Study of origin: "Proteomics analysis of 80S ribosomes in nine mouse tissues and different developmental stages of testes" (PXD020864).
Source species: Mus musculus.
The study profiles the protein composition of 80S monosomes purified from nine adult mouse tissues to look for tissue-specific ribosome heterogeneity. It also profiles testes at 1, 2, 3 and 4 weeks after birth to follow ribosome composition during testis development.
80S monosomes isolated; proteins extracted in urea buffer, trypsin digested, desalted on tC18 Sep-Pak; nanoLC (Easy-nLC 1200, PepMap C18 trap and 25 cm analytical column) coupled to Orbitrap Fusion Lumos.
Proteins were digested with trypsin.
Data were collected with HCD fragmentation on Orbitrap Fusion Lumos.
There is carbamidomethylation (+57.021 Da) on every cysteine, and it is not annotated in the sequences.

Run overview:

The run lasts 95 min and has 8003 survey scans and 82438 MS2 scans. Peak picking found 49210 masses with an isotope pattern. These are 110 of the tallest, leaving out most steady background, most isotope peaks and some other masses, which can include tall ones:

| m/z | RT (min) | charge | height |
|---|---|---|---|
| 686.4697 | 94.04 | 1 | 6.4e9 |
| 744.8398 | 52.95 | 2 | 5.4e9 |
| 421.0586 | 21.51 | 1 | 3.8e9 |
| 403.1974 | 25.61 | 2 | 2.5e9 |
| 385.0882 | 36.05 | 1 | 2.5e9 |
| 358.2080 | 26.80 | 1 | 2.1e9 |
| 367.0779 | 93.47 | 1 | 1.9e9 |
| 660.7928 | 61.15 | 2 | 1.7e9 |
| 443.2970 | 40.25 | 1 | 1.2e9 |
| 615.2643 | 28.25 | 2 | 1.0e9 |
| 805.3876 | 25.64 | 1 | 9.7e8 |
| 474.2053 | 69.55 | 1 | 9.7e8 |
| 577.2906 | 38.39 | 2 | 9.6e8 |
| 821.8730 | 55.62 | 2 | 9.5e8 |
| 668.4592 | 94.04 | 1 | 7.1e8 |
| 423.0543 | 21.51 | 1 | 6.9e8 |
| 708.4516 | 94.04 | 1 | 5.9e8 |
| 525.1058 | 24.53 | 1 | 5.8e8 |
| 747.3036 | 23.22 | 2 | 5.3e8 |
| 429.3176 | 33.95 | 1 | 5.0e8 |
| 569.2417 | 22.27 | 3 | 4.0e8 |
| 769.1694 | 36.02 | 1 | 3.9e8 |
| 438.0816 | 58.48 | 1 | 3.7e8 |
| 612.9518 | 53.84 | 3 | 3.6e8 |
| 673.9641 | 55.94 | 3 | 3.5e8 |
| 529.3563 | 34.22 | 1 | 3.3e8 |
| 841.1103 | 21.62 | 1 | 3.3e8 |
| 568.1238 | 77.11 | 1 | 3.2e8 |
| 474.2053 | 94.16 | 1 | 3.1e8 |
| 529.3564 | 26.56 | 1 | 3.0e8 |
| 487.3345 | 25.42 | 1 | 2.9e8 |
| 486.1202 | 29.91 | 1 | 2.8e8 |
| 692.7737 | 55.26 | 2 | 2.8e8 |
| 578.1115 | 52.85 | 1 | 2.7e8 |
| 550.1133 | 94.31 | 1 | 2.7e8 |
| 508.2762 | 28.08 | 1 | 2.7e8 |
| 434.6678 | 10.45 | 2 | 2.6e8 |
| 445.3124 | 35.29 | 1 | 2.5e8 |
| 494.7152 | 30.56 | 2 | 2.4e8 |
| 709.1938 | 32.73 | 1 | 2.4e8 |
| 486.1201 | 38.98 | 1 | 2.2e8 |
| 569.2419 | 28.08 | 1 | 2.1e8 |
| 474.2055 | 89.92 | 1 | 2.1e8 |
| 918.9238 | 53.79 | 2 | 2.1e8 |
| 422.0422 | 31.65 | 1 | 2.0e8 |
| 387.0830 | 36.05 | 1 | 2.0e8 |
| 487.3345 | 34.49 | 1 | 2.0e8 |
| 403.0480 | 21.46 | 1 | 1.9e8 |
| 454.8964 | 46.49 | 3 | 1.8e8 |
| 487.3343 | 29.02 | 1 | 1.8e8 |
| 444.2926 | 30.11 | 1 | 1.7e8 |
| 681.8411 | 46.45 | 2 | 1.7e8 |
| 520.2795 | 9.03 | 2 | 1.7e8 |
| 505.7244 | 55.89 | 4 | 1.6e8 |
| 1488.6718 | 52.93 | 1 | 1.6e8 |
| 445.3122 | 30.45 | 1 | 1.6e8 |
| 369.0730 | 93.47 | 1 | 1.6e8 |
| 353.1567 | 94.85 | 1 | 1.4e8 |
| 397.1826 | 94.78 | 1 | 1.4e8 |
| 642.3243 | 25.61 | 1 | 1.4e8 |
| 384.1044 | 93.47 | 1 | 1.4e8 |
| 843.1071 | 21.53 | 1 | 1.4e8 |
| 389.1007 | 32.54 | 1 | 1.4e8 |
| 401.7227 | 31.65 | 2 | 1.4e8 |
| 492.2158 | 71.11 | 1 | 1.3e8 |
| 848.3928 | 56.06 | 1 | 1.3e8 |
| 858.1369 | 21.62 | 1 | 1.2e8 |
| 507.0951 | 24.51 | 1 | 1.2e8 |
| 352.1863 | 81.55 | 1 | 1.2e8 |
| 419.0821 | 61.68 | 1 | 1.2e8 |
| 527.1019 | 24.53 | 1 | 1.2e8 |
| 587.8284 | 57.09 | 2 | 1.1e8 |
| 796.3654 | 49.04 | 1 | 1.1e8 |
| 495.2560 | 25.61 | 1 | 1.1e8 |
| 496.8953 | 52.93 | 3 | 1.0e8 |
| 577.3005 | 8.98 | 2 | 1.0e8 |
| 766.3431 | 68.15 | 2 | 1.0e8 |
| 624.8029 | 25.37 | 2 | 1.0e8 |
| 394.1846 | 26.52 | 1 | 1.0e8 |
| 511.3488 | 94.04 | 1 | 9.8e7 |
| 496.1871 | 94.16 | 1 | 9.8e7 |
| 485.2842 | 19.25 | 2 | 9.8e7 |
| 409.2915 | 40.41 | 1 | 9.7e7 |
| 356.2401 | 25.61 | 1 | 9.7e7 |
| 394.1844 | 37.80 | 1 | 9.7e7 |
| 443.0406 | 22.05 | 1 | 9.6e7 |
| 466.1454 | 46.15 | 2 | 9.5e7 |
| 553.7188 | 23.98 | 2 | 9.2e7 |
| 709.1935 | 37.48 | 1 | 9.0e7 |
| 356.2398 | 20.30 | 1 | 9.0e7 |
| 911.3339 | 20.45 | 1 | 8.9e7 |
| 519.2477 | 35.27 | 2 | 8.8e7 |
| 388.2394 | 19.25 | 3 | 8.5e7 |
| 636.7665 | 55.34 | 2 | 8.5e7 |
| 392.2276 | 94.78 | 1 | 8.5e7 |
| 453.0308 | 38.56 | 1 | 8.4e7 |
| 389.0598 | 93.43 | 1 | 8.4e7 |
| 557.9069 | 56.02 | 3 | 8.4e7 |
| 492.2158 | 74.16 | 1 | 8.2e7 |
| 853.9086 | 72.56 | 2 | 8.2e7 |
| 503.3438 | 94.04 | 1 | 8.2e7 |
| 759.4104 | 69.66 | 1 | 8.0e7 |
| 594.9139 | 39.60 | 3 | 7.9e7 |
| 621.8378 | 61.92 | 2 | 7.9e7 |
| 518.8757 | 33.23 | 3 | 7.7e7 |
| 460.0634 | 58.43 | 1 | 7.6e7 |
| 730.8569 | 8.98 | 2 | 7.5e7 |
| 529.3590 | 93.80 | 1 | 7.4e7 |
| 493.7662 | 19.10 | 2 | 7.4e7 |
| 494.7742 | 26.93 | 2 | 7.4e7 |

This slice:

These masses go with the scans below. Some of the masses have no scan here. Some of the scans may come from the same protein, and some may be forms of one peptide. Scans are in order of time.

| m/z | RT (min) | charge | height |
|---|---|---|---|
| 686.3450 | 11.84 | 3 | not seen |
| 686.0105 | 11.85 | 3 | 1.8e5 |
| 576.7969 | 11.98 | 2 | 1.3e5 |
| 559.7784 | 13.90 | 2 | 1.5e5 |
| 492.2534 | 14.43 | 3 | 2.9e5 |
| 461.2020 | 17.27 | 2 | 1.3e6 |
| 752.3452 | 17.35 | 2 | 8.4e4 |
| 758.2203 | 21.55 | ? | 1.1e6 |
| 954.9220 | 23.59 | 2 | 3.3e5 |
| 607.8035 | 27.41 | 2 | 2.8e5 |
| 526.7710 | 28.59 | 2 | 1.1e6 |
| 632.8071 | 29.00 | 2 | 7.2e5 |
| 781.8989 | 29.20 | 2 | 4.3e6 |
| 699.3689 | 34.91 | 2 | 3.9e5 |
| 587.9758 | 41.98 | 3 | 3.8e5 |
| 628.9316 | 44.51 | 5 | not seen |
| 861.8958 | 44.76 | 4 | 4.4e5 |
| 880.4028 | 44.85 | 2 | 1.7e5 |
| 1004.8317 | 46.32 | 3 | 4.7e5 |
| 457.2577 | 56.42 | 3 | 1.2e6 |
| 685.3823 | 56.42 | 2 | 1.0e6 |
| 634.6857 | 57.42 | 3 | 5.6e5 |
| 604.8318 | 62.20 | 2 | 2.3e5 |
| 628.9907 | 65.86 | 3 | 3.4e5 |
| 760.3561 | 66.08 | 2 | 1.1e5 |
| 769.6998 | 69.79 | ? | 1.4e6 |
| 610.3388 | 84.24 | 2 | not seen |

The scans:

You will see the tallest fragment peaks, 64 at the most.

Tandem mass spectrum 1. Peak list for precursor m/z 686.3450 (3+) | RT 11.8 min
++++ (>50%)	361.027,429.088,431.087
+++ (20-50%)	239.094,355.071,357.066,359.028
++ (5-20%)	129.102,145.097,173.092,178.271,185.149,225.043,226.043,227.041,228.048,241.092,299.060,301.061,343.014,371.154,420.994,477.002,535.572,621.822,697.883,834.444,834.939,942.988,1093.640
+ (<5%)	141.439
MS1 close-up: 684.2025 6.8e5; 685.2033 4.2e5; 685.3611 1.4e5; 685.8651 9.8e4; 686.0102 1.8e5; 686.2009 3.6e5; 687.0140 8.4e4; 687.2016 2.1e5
Peak identities: 145.097 = a2, 1093.640 = y10, 834.939 = y16 2+ isotope, 697.883 = y13 2+, 173.092 = b2, 834.444 = y16 2+, 371.154 = b4-H2O, 129.102 = y1-H2O
Rank 1: TASEGSEAETPEAPKQPAKK selected as M+1
Reliability: tentative
Could also be: none found

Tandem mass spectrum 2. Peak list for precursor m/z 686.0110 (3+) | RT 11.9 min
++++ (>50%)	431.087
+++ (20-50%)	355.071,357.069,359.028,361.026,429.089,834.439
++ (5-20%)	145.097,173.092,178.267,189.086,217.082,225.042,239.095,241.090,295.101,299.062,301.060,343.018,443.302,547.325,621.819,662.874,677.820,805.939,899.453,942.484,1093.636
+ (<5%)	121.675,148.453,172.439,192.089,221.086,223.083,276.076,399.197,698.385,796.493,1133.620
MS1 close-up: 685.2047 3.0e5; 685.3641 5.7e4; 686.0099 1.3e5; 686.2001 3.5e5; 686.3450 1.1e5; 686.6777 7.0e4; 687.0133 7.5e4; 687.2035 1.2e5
Peak identities: 834.439 = y16 2+, 145.097 = a2, 942.484 = y18 2+, 1093.636 = y10, 173.092 = b2, 547.325 = y10 2+, 443.302 = y4, 805.939 = y15 2+, 796.493 = y7
Rank 1: TASEGSEAETPEAPKQPAKK
Reliability: fairly confident
Could also be: none found

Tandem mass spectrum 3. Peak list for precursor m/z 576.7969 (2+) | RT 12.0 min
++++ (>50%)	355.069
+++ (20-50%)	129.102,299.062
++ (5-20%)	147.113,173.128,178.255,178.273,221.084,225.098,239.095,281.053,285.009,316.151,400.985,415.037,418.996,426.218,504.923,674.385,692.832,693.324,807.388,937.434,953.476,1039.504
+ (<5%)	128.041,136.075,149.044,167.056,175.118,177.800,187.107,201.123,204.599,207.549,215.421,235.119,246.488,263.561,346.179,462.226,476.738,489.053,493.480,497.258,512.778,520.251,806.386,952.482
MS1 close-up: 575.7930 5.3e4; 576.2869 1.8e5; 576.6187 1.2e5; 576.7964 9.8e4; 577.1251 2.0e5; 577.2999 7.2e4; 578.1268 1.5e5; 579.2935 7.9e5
Peak identities: 129.102 = y1-H2O, 1039.504 = y9, 674.385 = y6, 173.128 = a2, 147.113 = y1, 316.151 = b3, 476.738 = y8 2+, 952.482 = y8, 520.251 = y9 2+, 201.123 = b2, 136.075 = imm. Y
Rank 1: LSDYVGKNEK
Reliability: fairly confident
Could also be: none found

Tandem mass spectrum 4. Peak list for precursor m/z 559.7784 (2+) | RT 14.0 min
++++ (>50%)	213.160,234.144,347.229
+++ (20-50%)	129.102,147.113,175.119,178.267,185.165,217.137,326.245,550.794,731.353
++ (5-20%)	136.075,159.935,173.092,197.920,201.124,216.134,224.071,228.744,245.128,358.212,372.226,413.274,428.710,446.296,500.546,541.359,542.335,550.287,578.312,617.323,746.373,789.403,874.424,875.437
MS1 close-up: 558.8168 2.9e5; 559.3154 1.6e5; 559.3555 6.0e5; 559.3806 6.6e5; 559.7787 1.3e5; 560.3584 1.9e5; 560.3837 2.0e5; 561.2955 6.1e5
Peak identities: 129.102 = y1-H2O, 147.113 = y1, 217.137 = a2, 746.373 = y7, 372.226 = y3, 428.710 = y8-H2O 2+, 245.128 = b2, 874.424 = y8, 617.323 = y6
Rank 1: MLQESGTPQK
Reliability: fairly confident
Could also be: none found

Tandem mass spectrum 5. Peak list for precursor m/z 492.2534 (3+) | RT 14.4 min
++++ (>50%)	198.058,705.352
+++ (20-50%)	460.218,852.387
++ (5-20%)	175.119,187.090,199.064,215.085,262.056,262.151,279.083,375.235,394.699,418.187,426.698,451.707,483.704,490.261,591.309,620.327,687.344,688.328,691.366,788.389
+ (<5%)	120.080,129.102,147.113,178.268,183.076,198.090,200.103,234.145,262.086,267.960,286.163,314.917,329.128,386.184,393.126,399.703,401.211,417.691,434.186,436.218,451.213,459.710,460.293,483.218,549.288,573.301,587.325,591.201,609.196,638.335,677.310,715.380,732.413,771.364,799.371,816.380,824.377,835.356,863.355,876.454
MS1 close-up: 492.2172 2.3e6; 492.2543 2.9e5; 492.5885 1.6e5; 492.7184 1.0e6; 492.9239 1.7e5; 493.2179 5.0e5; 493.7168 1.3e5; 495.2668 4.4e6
Peak identities: 620.327 = y6, 691.366 = y7, 549.288 = y5, 129.102 = y1-H2O, 483.218 = b5-NH3, 234.145 = y2, 200.103 = b2, 638.335 = y13 2+, 876.454 = y9, 401.211 = y8-H2O 2+, 147.113 = y1, 183.076 = b2-NH3
Rank 1: AQKDGVGQAASEVSK
Reliability: fairly confident
Could also be: none found
Likely also present: MM[+15.9949]NTDLSR, 2+, precursor 492.22. Ions: 175.119 = y1, 262.151 = y2, 279.083 = b2, 375.235 = y3, 393.126 = b3, 490.261 = y4, 591.309 = y5, 705.352 = y6, 852.387 = y7

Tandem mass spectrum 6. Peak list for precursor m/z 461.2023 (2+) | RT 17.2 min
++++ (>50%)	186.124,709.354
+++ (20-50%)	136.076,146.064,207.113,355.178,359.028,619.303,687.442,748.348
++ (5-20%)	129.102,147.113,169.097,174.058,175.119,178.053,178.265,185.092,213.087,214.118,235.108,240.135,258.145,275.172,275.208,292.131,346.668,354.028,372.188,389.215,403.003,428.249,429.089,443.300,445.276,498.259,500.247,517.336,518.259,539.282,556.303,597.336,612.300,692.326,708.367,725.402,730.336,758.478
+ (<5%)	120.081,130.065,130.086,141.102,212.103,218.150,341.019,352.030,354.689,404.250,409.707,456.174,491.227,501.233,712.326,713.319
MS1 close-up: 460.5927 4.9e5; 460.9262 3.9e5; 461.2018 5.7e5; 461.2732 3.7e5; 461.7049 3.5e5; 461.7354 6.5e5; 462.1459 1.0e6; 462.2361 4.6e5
Peak identities: 146.064 = a1, 748.348 = y6, 619.303 = y5, 174.058 = b1, 129.102 = y1-H2O, 730.336 = y6-H2O, 389.215 = y3, 258.145 = y2-NH3, 147.113 = y1, 518.259 = y4, 275.172 = y2, 500.247 = y4-H2O, 372.188 = y3-NH3, 130.086 = y1-NH3, 501.233 = y4-NH3
Rank 1: [+42.0106]-METENQK
Reliability: confident
Could also be: none found
Likely also present: YAGLLEKK, 2+, precursor 461.27. Ions: 235.108 = b2, 275.208 = y2, 292.131 = b3, 404.250 = y3, 517.336 = y4, 687.442 = y6, 758.478 = y7

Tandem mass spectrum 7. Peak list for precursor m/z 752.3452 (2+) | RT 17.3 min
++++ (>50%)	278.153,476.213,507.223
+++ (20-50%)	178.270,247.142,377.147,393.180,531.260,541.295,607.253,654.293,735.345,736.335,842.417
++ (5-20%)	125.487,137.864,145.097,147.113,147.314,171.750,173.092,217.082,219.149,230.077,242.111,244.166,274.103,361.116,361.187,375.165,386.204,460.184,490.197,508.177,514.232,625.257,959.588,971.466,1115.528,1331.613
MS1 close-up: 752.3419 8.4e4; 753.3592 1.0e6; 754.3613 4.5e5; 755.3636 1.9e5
Peak identities: 541.295 = y5, 842.417 = y8, 1115.528 = y11, 173.092 = b2, 147.113 = y1, 244.166 = y2, 386.204 = y7 2+, 145.097 = a2, 1331.613 = y13, 971.466 = y9, 242.111 = b3-H2O
Rank 1: TASEGSEAETPEAPK
Reliability: confident
Could also be: none found

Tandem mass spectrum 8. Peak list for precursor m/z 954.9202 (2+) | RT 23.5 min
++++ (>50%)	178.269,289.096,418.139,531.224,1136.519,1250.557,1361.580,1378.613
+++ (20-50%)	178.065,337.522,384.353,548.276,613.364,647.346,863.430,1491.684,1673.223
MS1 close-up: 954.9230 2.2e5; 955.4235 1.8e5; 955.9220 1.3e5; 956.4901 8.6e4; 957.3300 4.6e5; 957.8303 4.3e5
Peak identities: 1378.613 = y13, 418.139 = b3, 1250.557 = y12, 1136.519 = y11, 289.096 = b2, 1361.580 = b12, 531.224 = b4, 548.276 = y5, 1491.684 = y14, 863.430 = y8, 647.346 = y6
Rank 1: CQEIQNGSESEVSASQR
Reliability: confident
Could also be: none found

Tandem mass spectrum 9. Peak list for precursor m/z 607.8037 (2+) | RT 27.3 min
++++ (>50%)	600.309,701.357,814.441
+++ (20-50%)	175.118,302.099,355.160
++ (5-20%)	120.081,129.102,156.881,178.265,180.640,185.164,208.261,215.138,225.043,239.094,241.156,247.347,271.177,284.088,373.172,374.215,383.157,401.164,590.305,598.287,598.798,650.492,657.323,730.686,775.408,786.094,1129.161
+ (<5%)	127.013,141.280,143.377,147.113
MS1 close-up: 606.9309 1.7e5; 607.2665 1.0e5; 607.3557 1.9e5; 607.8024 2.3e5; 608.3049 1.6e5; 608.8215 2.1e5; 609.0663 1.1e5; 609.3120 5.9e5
Peak identities: 600.309 = y5, 701.357 = y6, 814.441 = y7, 175.118 = y1, 355.160 = PEQ internal, 302.099 = b3, 284.088 = b3-H2O, 373.172 = a4, 383.157 = b4-H2O, 401.164 = b4, 374.215 = y3, 598.798 = precursor-H2O 2+, 215.138 = LT internal
Rank 1: EGDVLTPEQAR
Reliability: confident
Could also be: none found

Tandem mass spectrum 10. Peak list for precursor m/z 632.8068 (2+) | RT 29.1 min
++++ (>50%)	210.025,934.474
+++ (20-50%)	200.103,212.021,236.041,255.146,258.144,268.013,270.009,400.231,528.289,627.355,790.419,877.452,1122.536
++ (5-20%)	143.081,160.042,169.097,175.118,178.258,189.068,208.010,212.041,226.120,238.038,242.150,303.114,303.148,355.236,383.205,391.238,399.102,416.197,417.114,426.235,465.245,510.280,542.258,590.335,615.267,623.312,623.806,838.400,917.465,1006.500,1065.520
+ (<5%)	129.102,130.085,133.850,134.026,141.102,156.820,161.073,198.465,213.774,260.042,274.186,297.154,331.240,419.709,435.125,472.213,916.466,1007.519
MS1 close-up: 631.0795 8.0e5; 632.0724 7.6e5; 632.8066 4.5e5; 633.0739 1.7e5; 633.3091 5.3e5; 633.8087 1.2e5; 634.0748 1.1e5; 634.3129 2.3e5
Peak identities: 934.474 = y8, 400.231 = y3, 200.103 = b3, 877.452 = y7, 627.355 = y5, 528.289 = y4, 790.419 = y6, 1122.536 = y10, 175.118 = y1, 143.081 = b2, 1065.520 = y9, 623.806 = precursor-H2O 2+, 383.205 = y3-NH3, 226.120 = QP internal, 189.068 = GM internal, 510.280 = y4-H2O, 916.466 = y8-H2O, 161.073 = GM-CO internal
Rank 1: AAGMGSYVQPQR
Reliability: confident
Could also be: none found

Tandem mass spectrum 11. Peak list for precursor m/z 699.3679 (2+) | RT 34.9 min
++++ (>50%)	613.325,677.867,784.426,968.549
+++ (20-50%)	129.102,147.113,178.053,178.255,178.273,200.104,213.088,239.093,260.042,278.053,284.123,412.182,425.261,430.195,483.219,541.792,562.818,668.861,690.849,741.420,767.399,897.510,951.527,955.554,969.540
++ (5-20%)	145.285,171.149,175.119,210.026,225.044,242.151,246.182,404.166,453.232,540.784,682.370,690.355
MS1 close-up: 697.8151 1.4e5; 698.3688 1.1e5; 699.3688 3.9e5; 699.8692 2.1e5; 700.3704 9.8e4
Peak identities: 613.325 = y5, 784.426 = y6, 968.549 = y8, 897.510 = y7, 483.219 = b5-H2O, 412.182 = b4-H2O, 767.399 = b7-H2O, 425.261 = y3, 430.195 = b4, 951.527 = y8-NH3, 200.104 = AQ internal, 284.123 = b3-H2O, 213.088 = b2-H2O, 175.119 = y1
Rank 1: ETAQAIK[+43.0058]GMHIR
Reliability: fairly confident
Could also be: none found

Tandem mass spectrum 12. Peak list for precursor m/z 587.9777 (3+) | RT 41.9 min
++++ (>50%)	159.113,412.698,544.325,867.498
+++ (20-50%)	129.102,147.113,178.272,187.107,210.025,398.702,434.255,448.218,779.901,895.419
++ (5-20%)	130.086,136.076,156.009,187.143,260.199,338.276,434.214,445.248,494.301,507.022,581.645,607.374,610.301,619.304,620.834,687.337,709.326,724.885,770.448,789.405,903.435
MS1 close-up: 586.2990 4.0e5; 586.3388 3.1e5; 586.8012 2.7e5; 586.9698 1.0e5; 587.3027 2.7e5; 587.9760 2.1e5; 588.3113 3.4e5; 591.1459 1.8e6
Peak identities: 159.113 = a2, 867.498 = y7, 412.698 = b7 2+, 147.113 = y1, 448.218 = b8 2+, 779.901 = y13-NH3 2+, 129.102 = y1-H2O, 187.107 = b2, 434.255 = y7 2+, 895.419 = b8, 770.448 = y6, 687.337 = b6, 136.076 = imm. Y, 445.248 = APYL internal, 260.199 = y2, 607.374 = y5, 130.086 = y1-NH3, 494.301 = y4
Rank 1: SVQKEDHAPYLAYLK
Reliability: confident
Could also be: none found

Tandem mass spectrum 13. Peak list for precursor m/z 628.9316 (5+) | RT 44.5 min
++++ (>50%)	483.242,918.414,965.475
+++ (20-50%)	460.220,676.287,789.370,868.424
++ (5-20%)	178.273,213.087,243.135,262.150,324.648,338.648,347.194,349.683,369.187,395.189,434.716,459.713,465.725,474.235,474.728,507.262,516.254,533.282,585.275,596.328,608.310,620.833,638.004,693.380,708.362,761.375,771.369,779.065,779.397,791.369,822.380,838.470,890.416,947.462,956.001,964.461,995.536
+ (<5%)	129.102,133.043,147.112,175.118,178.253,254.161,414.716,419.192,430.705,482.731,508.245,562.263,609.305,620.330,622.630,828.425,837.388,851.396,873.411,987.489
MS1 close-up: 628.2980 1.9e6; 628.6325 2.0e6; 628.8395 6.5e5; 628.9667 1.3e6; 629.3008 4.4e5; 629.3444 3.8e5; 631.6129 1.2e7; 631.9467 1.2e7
Peak identities: 693.380 = y7, 779.397 = b21 3+ isotope, 347.194 = y7 2+, 956.001 = b17 2+, 708.362 = b19 3+, 995.536 = b18-H2O 2+, 596.328 = y6, 779.065 = b21 3+, 243.135 = b2, 175.118 = y1
Rank 1: ELRPQGLPRPKPEPDAEPDPDLPGGGLHR
Reliability: fairly confident
Could also be: none found

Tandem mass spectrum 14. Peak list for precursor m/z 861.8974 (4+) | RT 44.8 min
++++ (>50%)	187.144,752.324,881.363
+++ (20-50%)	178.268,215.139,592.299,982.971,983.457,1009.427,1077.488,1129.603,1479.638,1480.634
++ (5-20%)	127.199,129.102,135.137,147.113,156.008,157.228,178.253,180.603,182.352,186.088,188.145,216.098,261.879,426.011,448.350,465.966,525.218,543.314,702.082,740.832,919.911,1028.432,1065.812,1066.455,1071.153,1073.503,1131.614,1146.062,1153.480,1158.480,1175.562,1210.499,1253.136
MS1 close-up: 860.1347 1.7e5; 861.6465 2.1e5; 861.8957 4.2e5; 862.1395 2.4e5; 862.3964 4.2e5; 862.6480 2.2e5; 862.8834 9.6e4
Peak identities: 187.144 = a2, 881.363 = y7, 752.324 = y6, 215.139 = b2, 592.299 = y5, 1480.634 = y14 isotope, 982.971 = b17 2+, 1009.427 = y8, 1129.603 = b10, 1479.638 = y14, 1210.499 = y11, 1066.455 = y9, 1153.480 = y10, 216.098 = SQ internal, 919.911 = y17 2+, 1073.503 = b19-NH3 2+, 186.088 = GQ internal, 543.314 = b5, 129.102 = y1-H2O, 525.218 = y9-NH3 2+, 188.145 = a2 isotope, 147.113 = y1
Rank 1: TISQIKLESEMETDCKAPTAGSGQECSTQEK selected as M+1
Reliability: fairly confident
Could also be: none found

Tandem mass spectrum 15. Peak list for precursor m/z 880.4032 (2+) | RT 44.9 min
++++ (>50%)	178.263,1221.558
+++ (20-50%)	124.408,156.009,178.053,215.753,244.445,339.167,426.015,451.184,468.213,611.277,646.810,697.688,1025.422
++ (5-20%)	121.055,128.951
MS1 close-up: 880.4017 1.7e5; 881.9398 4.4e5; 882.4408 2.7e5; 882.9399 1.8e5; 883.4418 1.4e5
Peak identities: 1221.558 = y10, 468.213 = b4, 451.184 = b4-NH3, 1025.422 = y8, 611.277 = y10 2+, 339.167 = b3, 646.810 = y11 2+
Rank 1: [-17.0265]-QNLEAPVMTDKDCQK
Reliability: fairly confident
Could also be: none found

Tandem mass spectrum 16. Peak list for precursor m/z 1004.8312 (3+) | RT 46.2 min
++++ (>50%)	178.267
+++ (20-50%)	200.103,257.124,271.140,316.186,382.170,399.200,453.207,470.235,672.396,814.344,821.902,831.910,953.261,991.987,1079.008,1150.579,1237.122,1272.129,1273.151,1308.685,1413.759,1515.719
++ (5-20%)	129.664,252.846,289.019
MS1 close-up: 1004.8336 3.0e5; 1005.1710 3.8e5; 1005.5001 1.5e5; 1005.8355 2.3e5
Peak identities: 316.186 = y3, 470.235 = b5, 399.200 = b4, 672.396 = y6, 1272.129 = y25 2+, 271.140 = b3, 382.170 = b4-NH3, 453.207 = b5-NH3
Rank 1: AAQQAASSSGQGQQAQTPTGIKDEKLDPLS
Reliability: tentative
Could also be: none found

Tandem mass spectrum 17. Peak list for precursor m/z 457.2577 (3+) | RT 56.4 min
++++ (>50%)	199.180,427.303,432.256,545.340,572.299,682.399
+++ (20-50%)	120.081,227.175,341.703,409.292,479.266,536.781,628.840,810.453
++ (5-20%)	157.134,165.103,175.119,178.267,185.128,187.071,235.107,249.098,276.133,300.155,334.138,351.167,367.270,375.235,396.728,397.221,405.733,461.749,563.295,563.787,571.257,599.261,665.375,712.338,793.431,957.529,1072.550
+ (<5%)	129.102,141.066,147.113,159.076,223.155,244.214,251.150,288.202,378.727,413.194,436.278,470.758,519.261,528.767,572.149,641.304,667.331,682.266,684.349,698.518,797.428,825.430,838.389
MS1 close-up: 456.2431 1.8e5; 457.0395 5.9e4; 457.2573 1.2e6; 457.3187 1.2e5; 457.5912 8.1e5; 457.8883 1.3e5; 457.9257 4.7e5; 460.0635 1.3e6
Peak identities: 199.180 = a2, 572.299 = y10 2+, 682.399 = y6, 432.256 = y4, 545.340 = y5, 628.840 = y11 2+, 479.266 = y8 2+, 120.081 = imm. F, 227.175 = b2, 536.781 = y9 2+, 341.703 = y6 2+, 810.453 = y7, 175.119 = y1, 396.728 = y7-H2O 2+, 397.221 = y7-NH3 2+, 276.133 = FQ internal, 957.529 = y8, 300.155 = LAD internal, 563.787 = y10-NH3 2+, 334.138 = ADF internal, 1072.550 = y9, 563.295 = y10-H2O 2+, 405.733 = y7 2+, 793.431 = y7-NH3, 185.128 = LA internal, 375.235 = y3, 187.071 = AD internal, 665.375 = y6-NH3, 157.134 = LA-CO internal, 413.194 = FQH internal, 159.076 = AD-CO internal, 251.150 = HI internal, 825.430 = b7, 223.155 = HI-CO internal, 470.758 = y8-NH3 2+, 288.202 = y2, 797.428 = a7
Rank 1: LLADFQHIGSIR
Reliability: confident
Could also be: none found

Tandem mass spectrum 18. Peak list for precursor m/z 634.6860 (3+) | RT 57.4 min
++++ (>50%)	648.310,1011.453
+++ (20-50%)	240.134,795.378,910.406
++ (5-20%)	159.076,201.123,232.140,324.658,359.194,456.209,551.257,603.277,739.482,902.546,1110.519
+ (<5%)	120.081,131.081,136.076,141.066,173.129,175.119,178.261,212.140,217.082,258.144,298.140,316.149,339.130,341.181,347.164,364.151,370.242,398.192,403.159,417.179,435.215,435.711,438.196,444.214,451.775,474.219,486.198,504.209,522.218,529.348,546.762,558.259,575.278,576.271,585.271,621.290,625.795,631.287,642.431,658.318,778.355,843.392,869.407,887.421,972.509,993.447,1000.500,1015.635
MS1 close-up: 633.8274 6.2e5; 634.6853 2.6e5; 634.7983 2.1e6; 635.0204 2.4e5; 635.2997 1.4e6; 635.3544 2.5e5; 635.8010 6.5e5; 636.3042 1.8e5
Peak identities: 739.482 = y6, 902.546 = y7, 435.215 = b8-H2O 2+, 887.421 = b8, 136.076 = imm. Y, 869.407 = b8-H2O, 1000.500 = b9, 120.081 = b2-NH3 2+, 370.242 = y6 2+, 175.119 = y1, 451.775 = y7 2+, 658.318 = b6, 529.348 = y4, 444.214 = b8 2+, 972.509 = a9, 642.431 = y5, 1015.635 = y8
Rank 1: VRDGTEQTIYPIQIIR
Reliability: fairly confident
Could also be: none found
Likely also present: GTVTDFPGFDGR, 2+, precursor 634.80. Ions: 159.076 = b2, 232.140 = y2, 258.144 = b3, 359.194 = b4, 474.219 = b5, 551.257 = y5, 621.290 = b6, 648.310 = y6, 795.378 = y7, 910.406 = y8, 1011.453 = y9, 1110.519 = y10

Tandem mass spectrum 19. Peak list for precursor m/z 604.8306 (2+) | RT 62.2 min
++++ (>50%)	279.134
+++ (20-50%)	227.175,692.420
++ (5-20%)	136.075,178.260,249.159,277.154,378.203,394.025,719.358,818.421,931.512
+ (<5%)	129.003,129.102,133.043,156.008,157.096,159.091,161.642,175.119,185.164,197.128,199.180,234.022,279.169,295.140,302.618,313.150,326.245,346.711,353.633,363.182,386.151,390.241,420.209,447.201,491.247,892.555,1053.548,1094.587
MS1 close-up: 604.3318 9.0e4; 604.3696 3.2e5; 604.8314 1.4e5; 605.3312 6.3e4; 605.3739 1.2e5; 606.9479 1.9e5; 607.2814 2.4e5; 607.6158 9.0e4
Peak identities: nothing assigned
Rank 1: unassigned

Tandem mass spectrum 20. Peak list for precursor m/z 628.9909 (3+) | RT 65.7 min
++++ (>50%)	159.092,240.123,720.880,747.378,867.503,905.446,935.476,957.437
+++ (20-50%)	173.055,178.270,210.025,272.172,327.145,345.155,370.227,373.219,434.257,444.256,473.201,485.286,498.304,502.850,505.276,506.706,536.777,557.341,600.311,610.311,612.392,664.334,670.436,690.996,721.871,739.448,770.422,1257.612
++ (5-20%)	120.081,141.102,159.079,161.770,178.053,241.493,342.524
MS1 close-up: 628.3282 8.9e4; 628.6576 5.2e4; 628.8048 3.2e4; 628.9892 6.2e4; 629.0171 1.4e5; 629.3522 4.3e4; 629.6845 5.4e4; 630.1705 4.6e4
Peak identities: 159.092 = imm. W, 720.880 = y12 2+, 935.476 = y7, 327.145 = b3-H2O, 664.334 = y11 2+, 770.422 = y13 2+, 612.392 = y5, 536.777 = y8 2+, 345.155 = b3, 159.079 = b2
Rank 1: ASWVLAPSHCYLPNLR selected as M+1
Reliability: fairly confident
Could also be: none found

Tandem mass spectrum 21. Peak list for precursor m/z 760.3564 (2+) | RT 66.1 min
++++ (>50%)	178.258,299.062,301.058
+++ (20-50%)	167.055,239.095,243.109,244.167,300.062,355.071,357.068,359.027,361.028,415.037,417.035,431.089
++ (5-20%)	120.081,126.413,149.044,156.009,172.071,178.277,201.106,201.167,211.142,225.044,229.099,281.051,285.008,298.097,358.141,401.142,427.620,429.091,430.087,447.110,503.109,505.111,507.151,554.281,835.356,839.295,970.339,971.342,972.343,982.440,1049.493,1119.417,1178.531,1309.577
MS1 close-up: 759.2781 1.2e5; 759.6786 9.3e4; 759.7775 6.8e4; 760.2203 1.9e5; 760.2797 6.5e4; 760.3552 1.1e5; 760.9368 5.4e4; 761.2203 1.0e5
Peak identities: 1309.577 = y10, 1049.493 = y8, 835.356 = y6, 1178.531 = y9, 211.142 = b2
Rank 1: IPMETLESWEER
Reliability: fairly confident
Could also be: none found

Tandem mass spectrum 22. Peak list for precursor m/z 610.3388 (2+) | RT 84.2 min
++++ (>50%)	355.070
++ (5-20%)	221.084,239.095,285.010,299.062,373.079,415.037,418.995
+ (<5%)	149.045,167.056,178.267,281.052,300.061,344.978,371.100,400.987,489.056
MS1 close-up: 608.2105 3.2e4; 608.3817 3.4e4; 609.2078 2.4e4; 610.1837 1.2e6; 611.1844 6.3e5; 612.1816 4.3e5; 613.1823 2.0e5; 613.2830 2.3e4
Peak identities: nothing assigned
Rank 1: not identified

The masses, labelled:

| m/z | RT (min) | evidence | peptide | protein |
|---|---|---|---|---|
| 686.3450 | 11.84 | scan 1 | TASEGSEAETPEAPKQPAKK selected as M+1 (uncertain) | Larp7, if the peptide is right |
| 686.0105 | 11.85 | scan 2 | TASEGSEAETPEAPKQPAKK | Larp7 |
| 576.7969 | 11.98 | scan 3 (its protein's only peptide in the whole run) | LSDYVGKNEK | Cfap298 (rests on one peptide) |
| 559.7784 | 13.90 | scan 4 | MLQESGTPQK | Lipe |
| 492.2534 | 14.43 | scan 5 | AQKDGVGQAASEVSK | Larp7 |
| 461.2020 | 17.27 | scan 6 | [+42.0106]-METENQK | Larp7 |
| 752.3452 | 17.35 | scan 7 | TASEGSEAETPEAPK | Larp7 |
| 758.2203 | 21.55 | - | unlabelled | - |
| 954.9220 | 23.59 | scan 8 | CQEIQNGSESEVSASQR | Sugt1 |
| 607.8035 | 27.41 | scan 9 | EGDVLTPEQAR | Mrto4 |
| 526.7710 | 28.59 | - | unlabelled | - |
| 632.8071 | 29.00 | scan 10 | AAGMGSYVQPQR | Znf593 |
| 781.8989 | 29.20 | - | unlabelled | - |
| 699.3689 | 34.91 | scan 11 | ETAQAIK[+43.0058]GMHIR | Rpl17 |
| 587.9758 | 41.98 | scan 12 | SVQKEDHAPYLAYLK | Prss37 |
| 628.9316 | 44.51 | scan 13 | ELRPQGLPRPKPEPDAEPDPDLPGGGLHR | Znf593 |
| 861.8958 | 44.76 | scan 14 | TISQIKLESEMETDCKAPTAGSGQECSTQEK selected as M+1 | Larp7 |
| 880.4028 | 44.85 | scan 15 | [-17.0265]-QNLEAPVMTDKDCQK | Prss37 |
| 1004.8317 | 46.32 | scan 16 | AAQQAASSSGQGQQAQTPTGIKDEKLDPLS (uncertain) | a variant or close relative of Csnk1a1, if the peptide is right |
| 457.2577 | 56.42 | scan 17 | LLADFQHIGSIR | Lypd4 |
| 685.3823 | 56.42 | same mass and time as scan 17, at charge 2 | LLADFQHIGSIR | Lypd4 |
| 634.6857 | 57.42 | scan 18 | VRDGTEQTIYPIQIIR | Prss37 |
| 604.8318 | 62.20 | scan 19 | unlabelled | - |
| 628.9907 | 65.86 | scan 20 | ASWVLAPSHCYLPNLR selected as M+1 | Prss37 |
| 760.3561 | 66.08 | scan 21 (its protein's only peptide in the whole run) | IPMETLESWEER | R3hdm4 (rests on one peptide) |
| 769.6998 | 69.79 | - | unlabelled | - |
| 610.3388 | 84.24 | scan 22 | unlabelled | - |

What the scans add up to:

- Scans 2, 5, 6, 7 and 14: 5 peptides of La-related protein 7 (Larp7, Q05CL8). These scans cover residues 1-7, 251-270, 311-325 and 401-431 of its 570 residues. Scan 1 may belong here too.
- Scans 10 and 13: 2 peptides of Zinc finger protein 593 (Znf593, Q9DB42). These scans cover residues 34-62 and 105-116 of its 134 residues.
- Scans 12, 15, 18 and 20: 4 peptides of Probable inactive serine protease 37 (Prss37, Q9DAA4). These scans cover residues 20-34, 47-62, 72-87 and 151-165 of its 237 residues.